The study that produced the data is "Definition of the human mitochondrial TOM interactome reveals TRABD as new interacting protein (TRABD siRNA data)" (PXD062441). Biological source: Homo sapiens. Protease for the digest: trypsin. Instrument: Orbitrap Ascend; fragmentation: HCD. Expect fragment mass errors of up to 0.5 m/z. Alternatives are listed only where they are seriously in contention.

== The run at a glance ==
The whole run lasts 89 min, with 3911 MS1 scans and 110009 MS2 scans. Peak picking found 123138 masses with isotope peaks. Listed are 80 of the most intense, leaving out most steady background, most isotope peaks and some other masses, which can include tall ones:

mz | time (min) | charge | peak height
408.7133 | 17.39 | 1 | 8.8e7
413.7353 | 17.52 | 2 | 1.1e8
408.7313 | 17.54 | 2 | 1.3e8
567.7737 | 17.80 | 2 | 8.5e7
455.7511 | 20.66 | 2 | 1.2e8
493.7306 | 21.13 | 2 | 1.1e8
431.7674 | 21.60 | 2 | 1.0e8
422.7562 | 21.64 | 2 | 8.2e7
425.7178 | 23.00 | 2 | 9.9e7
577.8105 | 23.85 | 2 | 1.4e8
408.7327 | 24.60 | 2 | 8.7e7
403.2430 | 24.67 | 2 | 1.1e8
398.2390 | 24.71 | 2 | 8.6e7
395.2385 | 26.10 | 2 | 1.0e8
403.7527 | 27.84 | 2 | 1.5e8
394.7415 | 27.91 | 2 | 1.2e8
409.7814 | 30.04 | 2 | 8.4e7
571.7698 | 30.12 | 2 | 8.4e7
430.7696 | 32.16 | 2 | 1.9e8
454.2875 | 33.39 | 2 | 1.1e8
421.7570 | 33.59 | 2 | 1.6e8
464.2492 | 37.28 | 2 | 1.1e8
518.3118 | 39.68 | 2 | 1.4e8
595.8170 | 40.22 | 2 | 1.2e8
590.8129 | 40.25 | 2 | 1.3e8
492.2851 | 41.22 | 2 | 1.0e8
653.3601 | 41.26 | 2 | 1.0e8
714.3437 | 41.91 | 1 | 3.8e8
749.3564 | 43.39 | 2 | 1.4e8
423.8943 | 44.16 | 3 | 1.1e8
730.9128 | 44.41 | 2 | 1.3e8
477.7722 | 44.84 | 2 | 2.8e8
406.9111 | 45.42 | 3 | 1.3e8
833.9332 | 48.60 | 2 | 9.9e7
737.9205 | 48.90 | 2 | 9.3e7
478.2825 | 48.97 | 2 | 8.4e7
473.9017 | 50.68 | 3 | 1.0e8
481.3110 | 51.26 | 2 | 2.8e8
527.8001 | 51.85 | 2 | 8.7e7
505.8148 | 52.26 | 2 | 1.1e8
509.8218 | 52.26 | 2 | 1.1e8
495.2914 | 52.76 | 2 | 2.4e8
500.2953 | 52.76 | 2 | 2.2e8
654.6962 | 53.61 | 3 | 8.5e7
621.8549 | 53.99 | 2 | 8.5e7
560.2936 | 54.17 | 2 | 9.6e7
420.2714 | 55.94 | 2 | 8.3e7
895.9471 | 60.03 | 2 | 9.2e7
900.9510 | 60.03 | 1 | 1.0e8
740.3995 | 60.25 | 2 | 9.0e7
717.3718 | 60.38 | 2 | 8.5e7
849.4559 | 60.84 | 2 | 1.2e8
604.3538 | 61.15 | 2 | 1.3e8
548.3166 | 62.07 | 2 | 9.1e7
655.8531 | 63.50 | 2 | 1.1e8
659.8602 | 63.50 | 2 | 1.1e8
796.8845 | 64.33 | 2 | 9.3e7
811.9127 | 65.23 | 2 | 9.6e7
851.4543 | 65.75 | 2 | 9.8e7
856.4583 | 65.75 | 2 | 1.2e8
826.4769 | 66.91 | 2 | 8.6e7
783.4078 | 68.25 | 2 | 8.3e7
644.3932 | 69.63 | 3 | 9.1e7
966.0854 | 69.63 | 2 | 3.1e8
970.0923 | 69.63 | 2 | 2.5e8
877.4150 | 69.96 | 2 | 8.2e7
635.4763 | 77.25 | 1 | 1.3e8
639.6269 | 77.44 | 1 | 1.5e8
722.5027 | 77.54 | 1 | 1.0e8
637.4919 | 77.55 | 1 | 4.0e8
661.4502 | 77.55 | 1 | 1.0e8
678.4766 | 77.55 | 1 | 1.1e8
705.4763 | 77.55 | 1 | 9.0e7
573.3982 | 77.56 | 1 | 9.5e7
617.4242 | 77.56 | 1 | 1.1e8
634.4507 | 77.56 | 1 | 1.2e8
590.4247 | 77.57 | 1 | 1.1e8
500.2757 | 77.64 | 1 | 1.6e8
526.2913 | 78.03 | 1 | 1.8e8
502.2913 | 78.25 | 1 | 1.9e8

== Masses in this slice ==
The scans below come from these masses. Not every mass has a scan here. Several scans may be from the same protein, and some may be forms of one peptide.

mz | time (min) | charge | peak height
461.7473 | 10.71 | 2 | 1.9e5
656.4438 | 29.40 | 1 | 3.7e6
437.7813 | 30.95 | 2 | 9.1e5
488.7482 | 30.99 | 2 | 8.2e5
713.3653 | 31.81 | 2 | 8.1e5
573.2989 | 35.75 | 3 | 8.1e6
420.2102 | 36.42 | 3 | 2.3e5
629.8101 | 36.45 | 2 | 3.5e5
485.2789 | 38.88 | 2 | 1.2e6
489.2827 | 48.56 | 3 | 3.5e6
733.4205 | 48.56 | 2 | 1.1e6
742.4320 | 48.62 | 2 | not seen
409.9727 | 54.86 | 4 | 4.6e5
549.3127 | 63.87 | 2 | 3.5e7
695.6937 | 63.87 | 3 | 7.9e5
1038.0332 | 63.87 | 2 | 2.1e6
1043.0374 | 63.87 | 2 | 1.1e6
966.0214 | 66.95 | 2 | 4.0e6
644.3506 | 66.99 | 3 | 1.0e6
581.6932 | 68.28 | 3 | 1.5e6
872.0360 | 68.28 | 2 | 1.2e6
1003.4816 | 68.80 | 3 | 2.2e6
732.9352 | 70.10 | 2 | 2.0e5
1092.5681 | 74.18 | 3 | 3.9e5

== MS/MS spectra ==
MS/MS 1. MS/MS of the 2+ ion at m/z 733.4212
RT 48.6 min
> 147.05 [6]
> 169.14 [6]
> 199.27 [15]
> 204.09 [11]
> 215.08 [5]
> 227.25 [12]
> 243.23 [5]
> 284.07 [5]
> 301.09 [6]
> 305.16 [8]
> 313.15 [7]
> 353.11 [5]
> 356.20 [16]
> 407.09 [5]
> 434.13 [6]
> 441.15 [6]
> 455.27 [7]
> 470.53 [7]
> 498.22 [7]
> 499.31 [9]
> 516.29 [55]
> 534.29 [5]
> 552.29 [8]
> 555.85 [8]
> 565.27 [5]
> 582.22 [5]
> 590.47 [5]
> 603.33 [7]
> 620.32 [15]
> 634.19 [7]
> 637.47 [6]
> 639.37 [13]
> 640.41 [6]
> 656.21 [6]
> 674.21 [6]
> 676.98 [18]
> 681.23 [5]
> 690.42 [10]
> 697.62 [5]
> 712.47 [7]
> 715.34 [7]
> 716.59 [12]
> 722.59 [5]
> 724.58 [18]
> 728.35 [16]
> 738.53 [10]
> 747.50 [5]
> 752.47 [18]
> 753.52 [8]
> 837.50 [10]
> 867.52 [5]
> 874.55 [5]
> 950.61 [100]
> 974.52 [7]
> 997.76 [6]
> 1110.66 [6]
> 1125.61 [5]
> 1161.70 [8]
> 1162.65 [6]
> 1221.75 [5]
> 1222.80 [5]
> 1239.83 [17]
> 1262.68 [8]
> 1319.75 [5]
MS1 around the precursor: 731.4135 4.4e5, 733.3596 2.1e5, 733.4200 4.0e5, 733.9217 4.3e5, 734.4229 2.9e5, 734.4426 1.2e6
What it could be:
1. ILELLRPDPNTGK | 0.99
Source protein: Splicing factor 3B subunit 3 (SF3B3, Q15393)
Ion assignments: y1 147.05; a2 199.27; y2 204.09; b2 227.25; y3 305.16; b3 356.20; y5-18 498.22; y9^2+ or y5-17 499.31; y5 516.29; y10^2+ 555.85; y11^2+ 620.32; y12^2+ 676.98; prec-18^2+ 724.58; y7 728.35; b6 738.53; y8-17 867.52; b8 950.61; y10 1110.66; b10 1161.70; b10 iso1 1162.65; y11-18 1221.75; y11 1239.83; b11 1262.68; b12 1319.75

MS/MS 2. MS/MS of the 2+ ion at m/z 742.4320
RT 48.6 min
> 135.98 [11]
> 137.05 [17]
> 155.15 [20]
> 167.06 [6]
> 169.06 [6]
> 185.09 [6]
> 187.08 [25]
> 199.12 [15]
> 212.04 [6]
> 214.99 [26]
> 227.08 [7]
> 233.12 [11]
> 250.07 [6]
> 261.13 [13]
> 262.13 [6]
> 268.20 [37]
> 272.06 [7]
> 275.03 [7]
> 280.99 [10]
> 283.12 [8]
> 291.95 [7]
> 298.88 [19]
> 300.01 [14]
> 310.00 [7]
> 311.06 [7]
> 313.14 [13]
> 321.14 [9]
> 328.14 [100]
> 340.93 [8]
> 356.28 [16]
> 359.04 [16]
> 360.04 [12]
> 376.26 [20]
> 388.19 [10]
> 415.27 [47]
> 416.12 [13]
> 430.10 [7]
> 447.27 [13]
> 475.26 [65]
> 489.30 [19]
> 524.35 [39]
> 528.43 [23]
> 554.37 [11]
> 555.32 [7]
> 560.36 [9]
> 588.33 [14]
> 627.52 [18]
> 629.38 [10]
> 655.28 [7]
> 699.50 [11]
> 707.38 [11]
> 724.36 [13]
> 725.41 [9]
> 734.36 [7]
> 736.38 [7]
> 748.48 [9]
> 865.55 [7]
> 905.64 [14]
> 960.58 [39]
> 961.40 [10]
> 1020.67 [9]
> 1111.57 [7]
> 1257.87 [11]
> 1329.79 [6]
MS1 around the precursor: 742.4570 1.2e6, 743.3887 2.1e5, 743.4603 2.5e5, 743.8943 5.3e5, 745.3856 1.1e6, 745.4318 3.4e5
Against scan 1, the neutral mass is about 18.02 Da heavier. Shared peaks include that scan's b2 and b3. Moved by the same mass, divided by the ion's charge: that scan's y11^2+ to 629.38.
What it could be:
1. ILELLR[+10.0083]PDPNTGK[+8.0142] | 0.99
Source protein: Splicing factor 3B subunit 3 (SF3B3, Q15393)
Ion assignments: y1-18 137.05; y1 155.15; a2 199.12; y2 212.04; b2 227.08; y3 313.14; a3 328.14; b3 356.28; y5 524.35; a5 554.37; y11^2+ 629.38; y7 736.38; b6 748.48; b8 960.58; b8 iso1 961.40; y10-17 1111.57; b12 1329.79

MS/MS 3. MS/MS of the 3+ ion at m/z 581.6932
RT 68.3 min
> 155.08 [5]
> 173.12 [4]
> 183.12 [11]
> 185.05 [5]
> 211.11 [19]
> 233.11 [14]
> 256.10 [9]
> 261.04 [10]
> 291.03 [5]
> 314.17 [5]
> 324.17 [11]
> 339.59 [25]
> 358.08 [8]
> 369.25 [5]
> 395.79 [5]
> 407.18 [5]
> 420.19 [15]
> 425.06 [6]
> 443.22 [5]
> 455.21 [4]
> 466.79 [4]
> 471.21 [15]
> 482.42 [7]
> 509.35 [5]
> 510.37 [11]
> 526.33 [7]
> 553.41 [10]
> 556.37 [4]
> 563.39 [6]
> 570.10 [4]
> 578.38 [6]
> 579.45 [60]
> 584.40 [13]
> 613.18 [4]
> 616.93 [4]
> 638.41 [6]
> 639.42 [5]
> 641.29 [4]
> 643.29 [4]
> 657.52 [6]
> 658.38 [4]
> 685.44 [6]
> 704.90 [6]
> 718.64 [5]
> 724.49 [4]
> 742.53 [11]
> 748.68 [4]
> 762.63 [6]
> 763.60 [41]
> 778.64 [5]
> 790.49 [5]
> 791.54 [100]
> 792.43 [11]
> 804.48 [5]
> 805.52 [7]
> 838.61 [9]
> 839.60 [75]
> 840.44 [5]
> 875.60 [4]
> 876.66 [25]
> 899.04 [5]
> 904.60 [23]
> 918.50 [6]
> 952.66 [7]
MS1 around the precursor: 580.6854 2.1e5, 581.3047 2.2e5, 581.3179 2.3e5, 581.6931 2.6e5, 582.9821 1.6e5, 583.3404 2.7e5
What it could be:
1. R[+10.0083]FPVAPLIPYPLITK[+8.0142] | 0.99
Source protein: RNA-binding protein 25 (RBM25, P49756)
Ion assignments: y2 or b4^2+ 256.10; b2 314.17; y3 369.25; y7^2+ 420.19; y4 482.42; b4 510.37; a5 553.41; b5-18 563.39; y5 579.45; y6-18 724.49; y6 742.53; b7 791.54; b7 iso1 792.43; y7 839.60; y7 iso1 840.44; a8 876.66; b8 904.60; y8 952.66

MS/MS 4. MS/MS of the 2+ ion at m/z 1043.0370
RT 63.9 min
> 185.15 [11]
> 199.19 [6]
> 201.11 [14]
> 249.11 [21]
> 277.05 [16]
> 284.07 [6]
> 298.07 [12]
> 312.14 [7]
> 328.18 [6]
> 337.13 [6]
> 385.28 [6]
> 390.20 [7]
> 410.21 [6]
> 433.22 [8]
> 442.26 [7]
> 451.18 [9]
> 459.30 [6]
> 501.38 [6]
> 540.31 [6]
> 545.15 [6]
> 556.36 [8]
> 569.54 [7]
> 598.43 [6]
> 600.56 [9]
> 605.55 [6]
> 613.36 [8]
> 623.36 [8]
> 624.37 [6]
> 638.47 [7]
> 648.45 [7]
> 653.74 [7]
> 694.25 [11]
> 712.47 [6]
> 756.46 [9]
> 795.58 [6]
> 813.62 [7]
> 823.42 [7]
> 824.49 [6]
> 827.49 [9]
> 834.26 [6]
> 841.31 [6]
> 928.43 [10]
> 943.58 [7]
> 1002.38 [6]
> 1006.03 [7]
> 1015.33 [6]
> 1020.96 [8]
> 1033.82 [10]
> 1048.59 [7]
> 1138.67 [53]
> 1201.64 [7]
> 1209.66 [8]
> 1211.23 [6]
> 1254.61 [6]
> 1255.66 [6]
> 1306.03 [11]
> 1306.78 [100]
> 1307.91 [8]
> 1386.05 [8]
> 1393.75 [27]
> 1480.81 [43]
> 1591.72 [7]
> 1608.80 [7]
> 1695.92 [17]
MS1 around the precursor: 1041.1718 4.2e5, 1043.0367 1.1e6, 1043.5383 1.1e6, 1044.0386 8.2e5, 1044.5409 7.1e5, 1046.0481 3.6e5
What it could be:
1. YLLSQSSPAPLTAAEEELR[+10.0083] | 0.99
Source protein: Twinfilin-1 (TWF1, Q12792)
Ion assignments: y1 185.15; a2 249.11; b2 277.05; y2 298.07; b3 390.20; y3-17 410.21; b4-18 459.30; y4 556.36; y6 756.46; y7 827.49; y8 928.43; prec-18^2+ 1033.82; y10 1138.67; y11 1209.66; y12 1306.78; y12 iso1 1307.91; y13 1393.75; y14 1480.81; y15 1608.80; y16 1695.92

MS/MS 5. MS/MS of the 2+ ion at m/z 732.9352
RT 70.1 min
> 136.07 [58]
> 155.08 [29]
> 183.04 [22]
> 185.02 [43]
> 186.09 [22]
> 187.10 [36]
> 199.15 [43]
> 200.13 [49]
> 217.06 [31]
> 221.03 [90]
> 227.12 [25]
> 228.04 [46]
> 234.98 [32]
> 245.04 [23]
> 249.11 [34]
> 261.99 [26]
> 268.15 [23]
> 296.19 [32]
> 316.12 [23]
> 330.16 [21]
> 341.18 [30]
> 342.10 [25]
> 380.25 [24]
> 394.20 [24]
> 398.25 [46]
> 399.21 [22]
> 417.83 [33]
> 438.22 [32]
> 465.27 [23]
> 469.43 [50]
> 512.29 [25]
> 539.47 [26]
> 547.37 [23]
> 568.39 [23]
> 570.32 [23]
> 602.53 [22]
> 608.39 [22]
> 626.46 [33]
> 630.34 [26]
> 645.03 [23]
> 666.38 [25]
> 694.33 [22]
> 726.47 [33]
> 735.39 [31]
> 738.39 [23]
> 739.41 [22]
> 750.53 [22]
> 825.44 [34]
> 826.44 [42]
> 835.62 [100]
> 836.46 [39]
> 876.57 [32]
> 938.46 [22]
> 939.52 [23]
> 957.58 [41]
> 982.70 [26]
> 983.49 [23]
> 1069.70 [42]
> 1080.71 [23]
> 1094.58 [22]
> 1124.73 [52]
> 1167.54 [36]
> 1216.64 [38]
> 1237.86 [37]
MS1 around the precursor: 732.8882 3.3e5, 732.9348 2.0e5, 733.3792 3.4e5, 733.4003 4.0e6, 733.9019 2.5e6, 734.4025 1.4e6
What it could be:
1. NIIGLLNVFTPQK[+8.0142] | 0.45
2. other | 0.55
Source protein: Mitogen-activated protein kinase 8 (MAPK8, P45983), if the peptide is right
Ion assignments: y1 155.08; a2 200.13; b2 228.04; b3 341.18; y3 or b4-18 380.25; b4 398.25; b7 738.39; y10 1124.73; y11 1237.86

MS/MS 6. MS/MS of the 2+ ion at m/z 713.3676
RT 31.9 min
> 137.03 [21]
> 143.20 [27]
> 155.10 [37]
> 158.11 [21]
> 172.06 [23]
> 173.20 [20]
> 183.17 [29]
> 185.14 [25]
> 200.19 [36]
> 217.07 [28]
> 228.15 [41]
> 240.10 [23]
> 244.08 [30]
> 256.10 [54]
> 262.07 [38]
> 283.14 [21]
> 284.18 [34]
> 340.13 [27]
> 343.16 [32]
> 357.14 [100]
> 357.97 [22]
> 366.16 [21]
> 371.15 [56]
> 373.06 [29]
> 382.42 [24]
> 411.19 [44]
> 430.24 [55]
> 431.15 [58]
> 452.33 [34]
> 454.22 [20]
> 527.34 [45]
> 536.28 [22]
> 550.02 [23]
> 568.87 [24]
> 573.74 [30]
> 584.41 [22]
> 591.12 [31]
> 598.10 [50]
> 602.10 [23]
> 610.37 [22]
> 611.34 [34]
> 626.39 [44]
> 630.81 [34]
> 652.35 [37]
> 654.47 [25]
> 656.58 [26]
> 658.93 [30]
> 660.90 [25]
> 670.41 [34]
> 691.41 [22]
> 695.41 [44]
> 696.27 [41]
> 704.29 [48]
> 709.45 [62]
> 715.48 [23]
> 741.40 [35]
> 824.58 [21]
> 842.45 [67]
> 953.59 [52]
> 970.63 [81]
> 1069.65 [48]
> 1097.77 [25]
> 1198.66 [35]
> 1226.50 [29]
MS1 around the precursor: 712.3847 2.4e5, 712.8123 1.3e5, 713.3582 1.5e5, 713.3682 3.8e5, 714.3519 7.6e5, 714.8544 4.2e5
What it could be:
1. INEVQTDVGVDTK[+8.0142] | 0.99
Source protein: Twinfilin-1 (TWF1, Q12792)
Ion assignments: y1 155.10; a2 200.19; b2 228.15; y2 256.10; b3-17 340.13; b3 357.14; b3 iso1 357.97; y3 371.15; y5 527.34; b5 584.41; y6 626.39; prec-18^2+ 704.29; y7 741.40; y8 842.45; y9 970.63; y10 1069.65; y11 1198.66

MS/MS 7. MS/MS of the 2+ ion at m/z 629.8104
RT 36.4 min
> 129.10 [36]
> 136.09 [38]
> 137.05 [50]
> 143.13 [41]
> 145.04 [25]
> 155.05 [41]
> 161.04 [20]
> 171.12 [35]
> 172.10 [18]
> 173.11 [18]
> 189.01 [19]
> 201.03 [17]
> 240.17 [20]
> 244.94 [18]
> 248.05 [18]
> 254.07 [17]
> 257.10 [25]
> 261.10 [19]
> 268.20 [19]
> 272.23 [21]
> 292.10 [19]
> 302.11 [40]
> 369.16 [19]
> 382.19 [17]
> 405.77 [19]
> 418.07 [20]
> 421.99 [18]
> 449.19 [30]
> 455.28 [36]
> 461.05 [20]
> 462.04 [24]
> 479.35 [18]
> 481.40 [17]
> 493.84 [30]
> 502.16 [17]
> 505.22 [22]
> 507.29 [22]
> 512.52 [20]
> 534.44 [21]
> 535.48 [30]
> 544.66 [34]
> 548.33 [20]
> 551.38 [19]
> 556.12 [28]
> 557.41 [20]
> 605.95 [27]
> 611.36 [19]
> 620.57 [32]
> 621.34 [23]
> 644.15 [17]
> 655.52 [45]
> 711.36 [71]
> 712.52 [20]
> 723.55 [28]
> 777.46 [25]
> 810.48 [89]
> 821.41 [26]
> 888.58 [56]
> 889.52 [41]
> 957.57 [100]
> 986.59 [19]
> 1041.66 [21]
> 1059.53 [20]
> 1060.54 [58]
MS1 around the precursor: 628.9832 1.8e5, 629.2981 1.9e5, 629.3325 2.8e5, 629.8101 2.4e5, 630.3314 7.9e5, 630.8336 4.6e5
What it could be:
1. GMIFVC[+57.0215]SATHK[+8.0142] | 0.99
Source protein: Splicing factor 3B subunit 3 (SF3B3, Q15393)
Ion assignments: y1-18 137.05; y1 155.05; a2 161.04; b2-18 171.12; b2 189.01; y2 292.10; b3 302.11; y7^2+ 405.77; b4 449.19; y8^2+ 479.35; b5 548.33; y5 551.38; prec-18^2+ 620.57; y6 711.36; y6 iso1 712.52; b7-18 777.46; y7 810.48; y8 957.57

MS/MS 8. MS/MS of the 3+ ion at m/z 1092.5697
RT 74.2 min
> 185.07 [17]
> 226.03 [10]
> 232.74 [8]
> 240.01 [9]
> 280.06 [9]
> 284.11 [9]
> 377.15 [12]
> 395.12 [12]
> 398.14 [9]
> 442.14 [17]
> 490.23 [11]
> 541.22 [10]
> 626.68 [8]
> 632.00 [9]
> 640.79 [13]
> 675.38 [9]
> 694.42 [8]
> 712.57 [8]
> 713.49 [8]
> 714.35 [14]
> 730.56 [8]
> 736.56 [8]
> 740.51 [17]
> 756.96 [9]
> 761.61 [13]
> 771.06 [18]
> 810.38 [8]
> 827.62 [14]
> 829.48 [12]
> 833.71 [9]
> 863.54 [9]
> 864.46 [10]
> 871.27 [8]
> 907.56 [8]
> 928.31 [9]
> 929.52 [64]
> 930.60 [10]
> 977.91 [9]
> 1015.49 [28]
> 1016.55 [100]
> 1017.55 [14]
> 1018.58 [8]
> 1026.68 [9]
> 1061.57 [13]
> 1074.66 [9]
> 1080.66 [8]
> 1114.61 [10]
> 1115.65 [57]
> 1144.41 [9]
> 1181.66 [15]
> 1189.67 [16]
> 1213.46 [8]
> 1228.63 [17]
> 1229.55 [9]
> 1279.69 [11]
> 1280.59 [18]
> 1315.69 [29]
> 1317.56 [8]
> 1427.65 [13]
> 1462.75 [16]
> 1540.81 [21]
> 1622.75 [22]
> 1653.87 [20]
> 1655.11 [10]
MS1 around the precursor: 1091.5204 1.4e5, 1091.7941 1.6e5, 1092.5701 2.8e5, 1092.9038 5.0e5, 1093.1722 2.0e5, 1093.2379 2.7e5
What it could be:
1. LR[+10.0083]PLSYPQTDVFLIC[+57.0215]FSLVSPASFENVR[+10.0083] | 0.99
Source protein: Ras-related C3 botulinum toxin substrate 1 (RAC1, P63000) (or a close relative)
Ion assignments: y1 185.07; y2 284.11; b3 377.15; y3 398.14; b4 490.23; b11^2+ 640.79; b12^2+ 714.35; b6 740.51; b13^2+ 771.06; b14^2+ 827.62; b15^2+ 907.56; y8 929.52; y8 iso1 930.60; b17-18^2+ 1015.49; y9 1016.55; y9 iso1 1017.55; y10 1115.65; b10 1181.66; y11 1228.63; y11 iso1 1229.55; b11 1280.59; y12 1315.69; b12 1427.65; y13 1462.75; b13 1540.81; y14 1622.75; b14 1653.87

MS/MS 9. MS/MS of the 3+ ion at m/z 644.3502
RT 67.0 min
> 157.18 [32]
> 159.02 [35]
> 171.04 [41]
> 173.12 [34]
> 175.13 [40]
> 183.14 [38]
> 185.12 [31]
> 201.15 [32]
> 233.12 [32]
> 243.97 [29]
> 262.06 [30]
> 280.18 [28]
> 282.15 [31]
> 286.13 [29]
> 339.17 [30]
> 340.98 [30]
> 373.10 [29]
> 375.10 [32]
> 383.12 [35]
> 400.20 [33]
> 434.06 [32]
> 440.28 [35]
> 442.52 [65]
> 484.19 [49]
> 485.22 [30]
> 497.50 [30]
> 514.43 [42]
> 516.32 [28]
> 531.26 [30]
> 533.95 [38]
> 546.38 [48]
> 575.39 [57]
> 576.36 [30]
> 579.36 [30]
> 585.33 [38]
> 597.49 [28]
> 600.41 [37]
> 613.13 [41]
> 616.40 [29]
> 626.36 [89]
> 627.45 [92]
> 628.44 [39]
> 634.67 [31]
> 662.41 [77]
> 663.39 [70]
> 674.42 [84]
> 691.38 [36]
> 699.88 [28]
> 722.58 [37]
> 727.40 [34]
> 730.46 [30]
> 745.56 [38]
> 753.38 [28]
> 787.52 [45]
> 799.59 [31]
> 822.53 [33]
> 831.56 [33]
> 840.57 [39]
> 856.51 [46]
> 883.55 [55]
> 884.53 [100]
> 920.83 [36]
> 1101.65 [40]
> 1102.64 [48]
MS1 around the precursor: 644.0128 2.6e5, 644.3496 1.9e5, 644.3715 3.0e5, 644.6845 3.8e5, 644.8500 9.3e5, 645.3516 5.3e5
What it could be:
1. LGAVFNQVAFPLQYTPR[+10.0083] | 0.99
Source protein: Splicing factor 3B subunit 3 (SF3B3, Q15393)
Ion assignments: y1 185.12; y2 282.15; y8^2+ 516.32; y4 546.38; y5 674.42; y12^2+ 722.58; b7 730.46; y6 787.52; y7 884.53; y9 1102.64

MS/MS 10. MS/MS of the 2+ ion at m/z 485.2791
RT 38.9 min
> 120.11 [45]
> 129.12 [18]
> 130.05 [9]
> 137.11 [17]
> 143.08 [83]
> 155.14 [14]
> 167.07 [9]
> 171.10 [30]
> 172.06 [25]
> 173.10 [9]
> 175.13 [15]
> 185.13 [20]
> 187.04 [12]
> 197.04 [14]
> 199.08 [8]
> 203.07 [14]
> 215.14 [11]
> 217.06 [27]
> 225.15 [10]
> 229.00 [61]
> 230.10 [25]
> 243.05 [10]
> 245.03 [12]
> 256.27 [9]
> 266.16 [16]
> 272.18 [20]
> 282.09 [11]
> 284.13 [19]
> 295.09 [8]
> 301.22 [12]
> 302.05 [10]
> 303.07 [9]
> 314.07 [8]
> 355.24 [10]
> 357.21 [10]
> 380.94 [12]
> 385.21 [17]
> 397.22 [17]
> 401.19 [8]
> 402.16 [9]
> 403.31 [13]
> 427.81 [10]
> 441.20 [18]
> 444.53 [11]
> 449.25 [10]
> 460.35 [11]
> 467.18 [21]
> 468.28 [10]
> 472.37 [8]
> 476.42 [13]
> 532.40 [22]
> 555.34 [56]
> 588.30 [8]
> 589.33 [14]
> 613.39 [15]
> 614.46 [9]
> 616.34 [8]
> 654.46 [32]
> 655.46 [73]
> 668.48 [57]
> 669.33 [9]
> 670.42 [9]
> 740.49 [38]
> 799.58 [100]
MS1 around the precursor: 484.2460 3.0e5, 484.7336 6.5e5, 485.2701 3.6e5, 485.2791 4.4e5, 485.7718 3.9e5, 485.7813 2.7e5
What it could be:
1. AVMISAIEK[+8.0142] | 0.99
Source protein: Splicing factor 3B subunit 3 (SF3B3, Q15393)
Ion assignments: y1-18 137.11; a2 143.08; y1 155.14; b2 171.10; y2-18 266.16; y2 or b3-18 284.13; y3 397.22; y4 468.28; prec-18^2+ 476.42; y5 555.34; y6 668.48; y6 iso1 669.33; y7 799.58

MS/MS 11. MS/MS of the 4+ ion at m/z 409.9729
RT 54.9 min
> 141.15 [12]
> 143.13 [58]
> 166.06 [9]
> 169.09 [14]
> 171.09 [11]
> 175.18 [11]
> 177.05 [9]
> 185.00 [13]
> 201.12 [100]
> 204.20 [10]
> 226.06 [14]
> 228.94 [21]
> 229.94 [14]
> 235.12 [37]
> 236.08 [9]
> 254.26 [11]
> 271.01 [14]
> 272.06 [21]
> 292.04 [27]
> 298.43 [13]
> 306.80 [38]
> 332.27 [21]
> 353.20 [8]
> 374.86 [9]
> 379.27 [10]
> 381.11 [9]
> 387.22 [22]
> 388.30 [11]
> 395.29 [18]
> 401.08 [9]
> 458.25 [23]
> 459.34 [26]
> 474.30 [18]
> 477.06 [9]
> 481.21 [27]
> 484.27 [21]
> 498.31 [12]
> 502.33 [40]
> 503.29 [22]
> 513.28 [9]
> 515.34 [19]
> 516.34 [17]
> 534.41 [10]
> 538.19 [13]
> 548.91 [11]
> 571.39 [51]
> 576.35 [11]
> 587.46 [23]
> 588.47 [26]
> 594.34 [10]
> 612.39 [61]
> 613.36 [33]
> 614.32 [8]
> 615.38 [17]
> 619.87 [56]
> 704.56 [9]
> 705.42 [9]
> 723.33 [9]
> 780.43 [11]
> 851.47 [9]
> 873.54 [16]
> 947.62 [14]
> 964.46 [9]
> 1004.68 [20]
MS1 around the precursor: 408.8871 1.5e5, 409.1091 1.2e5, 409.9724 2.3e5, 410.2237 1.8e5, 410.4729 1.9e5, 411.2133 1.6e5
What it could be:
1. AVDIPH[+57.0215]MDIEALKK | 0.45
2. AVDIPHMD[+57.0215]IEALKK | 0.10
3. AVDIPHM[+57.0215]DIEALKK | 0.05
4. AVDIPHMDIEALK[+57.0215]K | 0.05
5. other | 0.35
Source protein: Large ribosomal subunit protein uL1 (RPL10A, P62906), if the peptide is right
Ion assignments (first sequence): a2 143.13; b2 171.09; y4 459.34; y8^2+ 474.30; y9^2+ 571.39; y5 588.47; y10^2+ 619.87; y8 947.62

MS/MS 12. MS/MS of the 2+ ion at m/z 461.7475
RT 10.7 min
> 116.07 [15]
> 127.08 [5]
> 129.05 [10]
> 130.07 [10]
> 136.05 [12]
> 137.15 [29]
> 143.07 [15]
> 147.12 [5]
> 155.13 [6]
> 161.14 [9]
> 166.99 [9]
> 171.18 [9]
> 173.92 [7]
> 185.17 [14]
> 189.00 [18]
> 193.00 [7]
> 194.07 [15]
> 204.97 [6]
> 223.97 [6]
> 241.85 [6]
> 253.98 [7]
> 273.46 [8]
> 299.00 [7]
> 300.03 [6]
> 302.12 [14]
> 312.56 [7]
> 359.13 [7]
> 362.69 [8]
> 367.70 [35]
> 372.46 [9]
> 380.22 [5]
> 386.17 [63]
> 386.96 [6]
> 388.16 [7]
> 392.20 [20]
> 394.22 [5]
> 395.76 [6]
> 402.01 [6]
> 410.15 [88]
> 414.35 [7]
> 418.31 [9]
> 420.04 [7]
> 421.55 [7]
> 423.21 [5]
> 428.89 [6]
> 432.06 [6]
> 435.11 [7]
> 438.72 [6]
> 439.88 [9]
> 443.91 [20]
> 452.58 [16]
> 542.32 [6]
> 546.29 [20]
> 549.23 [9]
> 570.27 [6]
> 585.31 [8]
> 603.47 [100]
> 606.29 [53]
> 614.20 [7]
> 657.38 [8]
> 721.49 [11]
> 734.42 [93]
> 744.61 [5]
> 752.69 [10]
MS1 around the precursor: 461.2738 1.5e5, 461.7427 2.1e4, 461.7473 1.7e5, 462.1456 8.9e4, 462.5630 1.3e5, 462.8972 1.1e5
What it could be:
1. STMGK[+8.0142]PQR[+10.0083] | 0.99
Source protein: Large ribosomal subunit protein uL1 (RPL10A, P62906)
Ion assignments: a2 161.14; y1-18 166.99; b2-18 171.18; y1 185.17; b2 189.00; b3-18 or y5^2+ 302.12; b4-18 359.13; y6^2+ 367.70; y3-18 392.20; y3 410.15; y7^2+ 418.31; prec-18^2+ 452.58; y4 546.29; y5 603.47; y6 734.42

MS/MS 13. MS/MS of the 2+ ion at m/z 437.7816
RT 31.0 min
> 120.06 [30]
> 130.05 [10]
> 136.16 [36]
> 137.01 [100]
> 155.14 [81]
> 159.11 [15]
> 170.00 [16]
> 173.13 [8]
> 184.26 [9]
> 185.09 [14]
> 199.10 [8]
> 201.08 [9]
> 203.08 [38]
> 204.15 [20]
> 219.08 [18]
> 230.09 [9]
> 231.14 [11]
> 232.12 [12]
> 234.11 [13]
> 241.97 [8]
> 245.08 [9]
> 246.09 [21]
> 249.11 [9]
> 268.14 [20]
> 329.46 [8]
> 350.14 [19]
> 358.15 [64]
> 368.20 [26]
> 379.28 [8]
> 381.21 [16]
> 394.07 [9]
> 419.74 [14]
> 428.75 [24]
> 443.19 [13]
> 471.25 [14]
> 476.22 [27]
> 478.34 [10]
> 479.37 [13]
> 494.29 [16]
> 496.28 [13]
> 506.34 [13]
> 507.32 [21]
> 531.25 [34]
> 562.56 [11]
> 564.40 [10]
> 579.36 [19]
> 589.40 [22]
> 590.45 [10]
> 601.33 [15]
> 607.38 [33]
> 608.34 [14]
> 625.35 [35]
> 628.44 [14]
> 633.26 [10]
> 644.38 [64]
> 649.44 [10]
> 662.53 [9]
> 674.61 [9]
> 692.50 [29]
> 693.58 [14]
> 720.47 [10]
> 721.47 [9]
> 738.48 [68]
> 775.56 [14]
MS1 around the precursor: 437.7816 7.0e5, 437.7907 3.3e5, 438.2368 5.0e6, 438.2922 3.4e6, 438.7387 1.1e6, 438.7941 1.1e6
What it could be:
1. K[+8.0142]IEDLIK[+8.0142] | 0.99
Source protein: Dynactin subunit 3 (DCTN3, O75935)
Ion assignments: y1 155.14; b2-18 232.12; y2 268.14; b3 379.28; y3 381.21; prec-18^2+ 428.75; b4-18 476.22; y4-18 478.34; b4 494.29; y4 496.28; b5 607.38; y5 625.35; b6 720.47; y6 738.48

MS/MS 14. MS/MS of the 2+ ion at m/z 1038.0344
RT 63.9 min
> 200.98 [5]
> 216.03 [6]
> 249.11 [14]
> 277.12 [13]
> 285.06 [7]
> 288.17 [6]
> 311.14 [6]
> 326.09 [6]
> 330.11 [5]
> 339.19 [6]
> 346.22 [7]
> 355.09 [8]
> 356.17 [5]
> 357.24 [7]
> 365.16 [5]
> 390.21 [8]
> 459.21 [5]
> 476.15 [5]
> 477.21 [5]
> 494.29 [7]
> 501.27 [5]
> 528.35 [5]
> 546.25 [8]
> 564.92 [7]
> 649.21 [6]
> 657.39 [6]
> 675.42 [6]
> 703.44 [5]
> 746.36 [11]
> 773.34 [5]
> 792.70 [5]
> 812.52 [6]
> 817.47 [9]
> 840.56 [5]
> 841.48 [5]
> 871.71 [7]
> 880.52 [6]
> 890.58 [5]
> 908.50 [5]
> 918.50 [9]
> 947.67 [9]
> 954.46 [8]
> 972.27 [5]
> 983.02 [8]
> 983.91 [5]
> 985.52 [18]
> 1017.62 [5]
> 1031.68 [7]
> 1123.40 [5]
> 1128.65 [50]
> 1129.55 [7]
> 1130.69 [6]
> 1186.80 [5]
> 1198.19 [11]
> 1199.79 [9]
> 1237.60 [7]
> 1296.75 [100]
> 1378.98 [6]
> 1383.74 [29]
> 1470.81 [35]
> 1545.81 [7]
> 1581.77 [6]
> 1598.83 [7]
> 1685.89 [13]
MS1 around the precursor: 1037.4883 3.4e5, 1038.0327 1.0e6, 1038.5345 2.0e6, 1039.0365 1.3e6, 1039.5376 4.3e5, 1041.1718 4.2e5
Against scan 4, this peptide measures about 10.01 Da lighter. The peaks in common include that scan's b2 and b3. Moved by the same mass: scan 4's y2 to 288.17, y4 to 546.25, y6 to 746.36, y7 to 817.47, y8 to 918.50.
What it could be:
1. YLLSQSSPAPLTAAEEELR | 0.99
Source protein: Twinfilin-1 (TWF1, Q12792)
Ion assignments: a2 249.11; b2 277.12; y2 288.17; b3 390.21; b4-18 459.21; y4-18 528.35; y4 546.25; y10^2+ 564.92; y5-18 657.39; y6 746.36; y7 817.47; y8 918.50; b9 or y18-18^2+ 947.67; y9 1031.68; y10 1128.65; y10 iso1 1129.55; y11 1199.79; y12 1296.75; y13 1383.74; y14 1470.81; y15-17 1581.77; y15 1598.83; y16 1685.89

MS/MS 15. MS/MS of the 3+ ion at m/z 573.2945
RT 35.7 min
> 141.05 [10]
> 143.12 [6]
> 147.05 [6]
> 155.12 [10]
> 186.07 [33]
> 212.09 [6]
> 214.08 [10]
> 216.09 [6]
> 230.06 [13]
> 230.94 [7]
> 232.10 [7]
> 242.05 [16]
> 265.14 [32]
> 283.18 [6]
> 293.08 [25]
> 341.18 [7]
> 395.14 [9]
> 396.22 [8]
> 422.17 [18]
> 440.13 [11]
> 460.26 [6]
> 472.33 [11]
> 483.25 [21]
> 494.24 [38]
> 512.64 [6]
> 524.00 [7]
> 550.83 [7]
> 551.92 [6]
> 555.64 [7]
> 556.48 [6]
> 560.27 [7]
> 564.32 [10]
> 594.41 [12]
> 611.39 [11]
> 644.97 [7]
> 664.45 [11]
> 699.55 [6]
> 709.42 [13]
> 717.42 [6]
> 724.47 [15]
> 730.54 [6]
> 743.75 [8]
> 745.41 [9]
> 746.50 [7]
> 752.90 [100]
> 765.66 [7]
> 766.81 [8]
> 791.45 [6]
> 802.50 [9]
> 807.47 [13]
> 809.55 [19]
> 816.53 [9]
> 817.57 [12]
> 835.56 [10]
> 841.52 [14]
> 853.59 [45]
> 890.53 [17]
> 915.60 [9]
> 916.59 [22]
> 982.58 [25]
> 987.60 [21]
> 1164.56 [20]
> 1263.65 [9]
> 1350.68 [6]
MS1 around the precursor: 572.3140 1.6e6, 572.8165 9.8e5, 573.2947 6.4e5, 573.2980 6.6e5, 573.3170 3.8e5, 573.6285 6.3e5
What it could be:
1. NVSEELDR[+10.0083]TPPEVSK[+8.0142] | 0.99
Source protein: Splicing factor 3B subunit 3 (SF3B3, Q15393)
Ion assignments: y1 155.12; a2 186.07; b2 214.08; y2 242.05; b3-18 283.18; y3 341.18; y9^2+ 524.00; y11^2+ 644.97; y6 664.45; y12^2+ 709.42; y13^2+ 752.90; y7 765.66; y14^2+ 802.50

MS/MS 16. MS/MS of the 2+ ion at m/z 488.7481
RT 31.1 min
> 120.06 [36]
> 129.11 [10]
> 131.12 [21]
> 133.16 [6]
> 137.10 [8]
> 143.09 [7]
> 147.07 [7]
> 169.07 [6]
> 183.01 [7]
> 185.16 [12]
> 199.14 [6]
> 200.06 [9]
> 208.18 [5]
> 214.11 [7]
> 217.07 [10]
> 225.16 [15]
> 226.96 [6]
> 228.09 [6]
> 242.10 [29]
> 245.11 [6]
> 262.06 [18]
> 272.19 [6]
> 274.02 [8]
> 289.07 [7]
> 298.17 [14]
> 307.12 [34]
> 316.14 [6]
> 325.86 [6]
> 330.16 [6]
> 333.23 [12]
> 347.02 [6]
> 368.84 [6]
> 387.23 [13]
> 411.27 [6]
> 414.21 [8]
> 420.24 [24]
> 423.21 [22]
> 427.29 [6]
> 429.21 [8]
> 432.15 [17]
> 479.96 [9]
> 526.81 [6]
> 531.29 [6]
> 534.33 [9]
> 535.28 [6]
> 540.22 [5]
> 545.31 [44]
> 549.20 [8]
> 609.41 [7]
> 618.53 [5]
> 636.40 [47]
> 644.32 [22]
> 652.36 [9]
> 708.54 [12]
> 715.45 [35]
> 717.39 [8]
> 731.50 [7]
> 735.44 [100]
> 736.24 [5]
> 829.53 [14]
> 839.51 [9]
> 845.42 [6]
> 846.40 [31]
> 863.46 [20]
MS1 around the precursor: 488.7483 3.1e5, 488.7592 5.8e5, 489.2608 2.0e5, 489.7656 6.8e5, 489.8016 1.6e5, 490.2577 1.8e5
What it could be:
1. FNAVLC[+57.0215]SR[+10.0083] | 0.99
Source protein: Annexin A11 (ANXA11, P50995)
Ion assignments: y1 185.16; b2-17 245.11; b2 262.06; y2 272.19; b3-17 316.14; b3 333.23; y3 or b4 432.15; prec-18^2+ 479.96; y4 545.31; y5 644.32; y6 715.45; y7 829.53

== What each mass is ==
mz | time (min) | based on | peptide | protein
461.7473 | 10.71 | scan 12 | STMGK[+8.0142]PQR[+10.0083] | RPL10A
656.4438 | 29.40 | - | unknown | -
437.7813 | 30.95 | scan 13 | K[+8.0142]IEDLIK[+8.0142] | DCTN3
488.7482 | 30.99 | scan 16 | FNAVLC[+57.0215]SR[+10.0083] | ANXA11
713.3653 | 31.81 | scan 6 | INEVQTDVGVDTK[+8.0142] | TWF1
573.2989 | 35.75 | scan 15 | NVSEELDR[+10.0083]TPPEVSK[+8.0142] | SF3B3
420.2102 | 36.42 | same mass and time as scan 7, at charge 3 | GMIFVC[+57.0215]SATHK[+8.0142] | SF3B3
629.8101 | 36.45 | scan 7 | GMIFVC[+57.0215]SATHK[+8.0142] | SF3B3
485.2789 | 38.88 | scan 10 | AVMISAIEK[+8.0142] | SF3B3
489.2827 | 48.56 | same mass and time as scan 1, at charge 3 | ILELLRPDPNTGK | SF3B3
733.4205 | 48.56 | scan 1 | ILELLRPDPNTGK | SF3B3
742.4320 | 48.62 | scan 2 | ILELLR[+10.0083]PDPNTGK[+8.0142] | SF3B3
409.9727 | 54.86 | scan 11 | AVDIPH[+57.0215]MDIEALKK (only a guess) | RPL10A, if the peptide is right
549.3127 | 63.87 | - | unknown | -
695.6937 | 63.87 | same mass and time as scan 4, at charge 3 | YLLSQSSPAPLTAAEEELR[+10.0083] | TWF1
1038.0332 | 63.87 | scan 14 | YLLSQSSPAPLTAAEEELR | TWF1
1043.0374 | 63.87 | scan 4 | YLLSQSSPAPLTAAEEELR[+10.0083] | TWF1
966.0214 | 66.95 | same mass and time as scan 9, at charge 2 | LGAVFNQVAFPLQYTPR[+10.0083] | SF3B3
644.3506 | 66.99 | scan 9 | LGAVFNQVAFPLQYTPR[+10.0083] | SF3B3
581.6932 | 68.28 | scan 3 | R[+10.0083]FPVAPLIPYPLITK[+8.0142] | RBM25
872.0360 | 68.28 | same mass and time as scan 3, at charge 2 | R[+10.0083]FPVAPLIPYPLITK[+8.0142] | RBM25
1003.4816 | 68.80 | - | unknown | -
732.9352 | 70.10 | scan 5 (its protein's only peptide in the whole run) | NIIGLLNVFTPQK[+8.0142] (only a guess) | MAPK8, if the peptide is right (rests on one peptide)
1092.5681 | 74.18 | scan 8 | LR[+10.0083]PLSYPQTDVFLIC[+57.0215]FSLVSPASFENVR[+10.0083] | RAC1 (or a close relative)

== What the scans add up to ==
- Scans 1, 2, 7, 9, 10 and 15: 5 peptides of Splicing factor 3B subunit 3 (SF3B3, Q15393). These scans cover residues 37-49, 129-137, 284-294, 770-786 and 1192-1206 of its 1217 residues.
- Scans 4, 6 and 14: 2 peptides of Twinfilin-1 (TWF1, Q12792). These scans cover residues 137-155 and 159-171 of its 350 residues.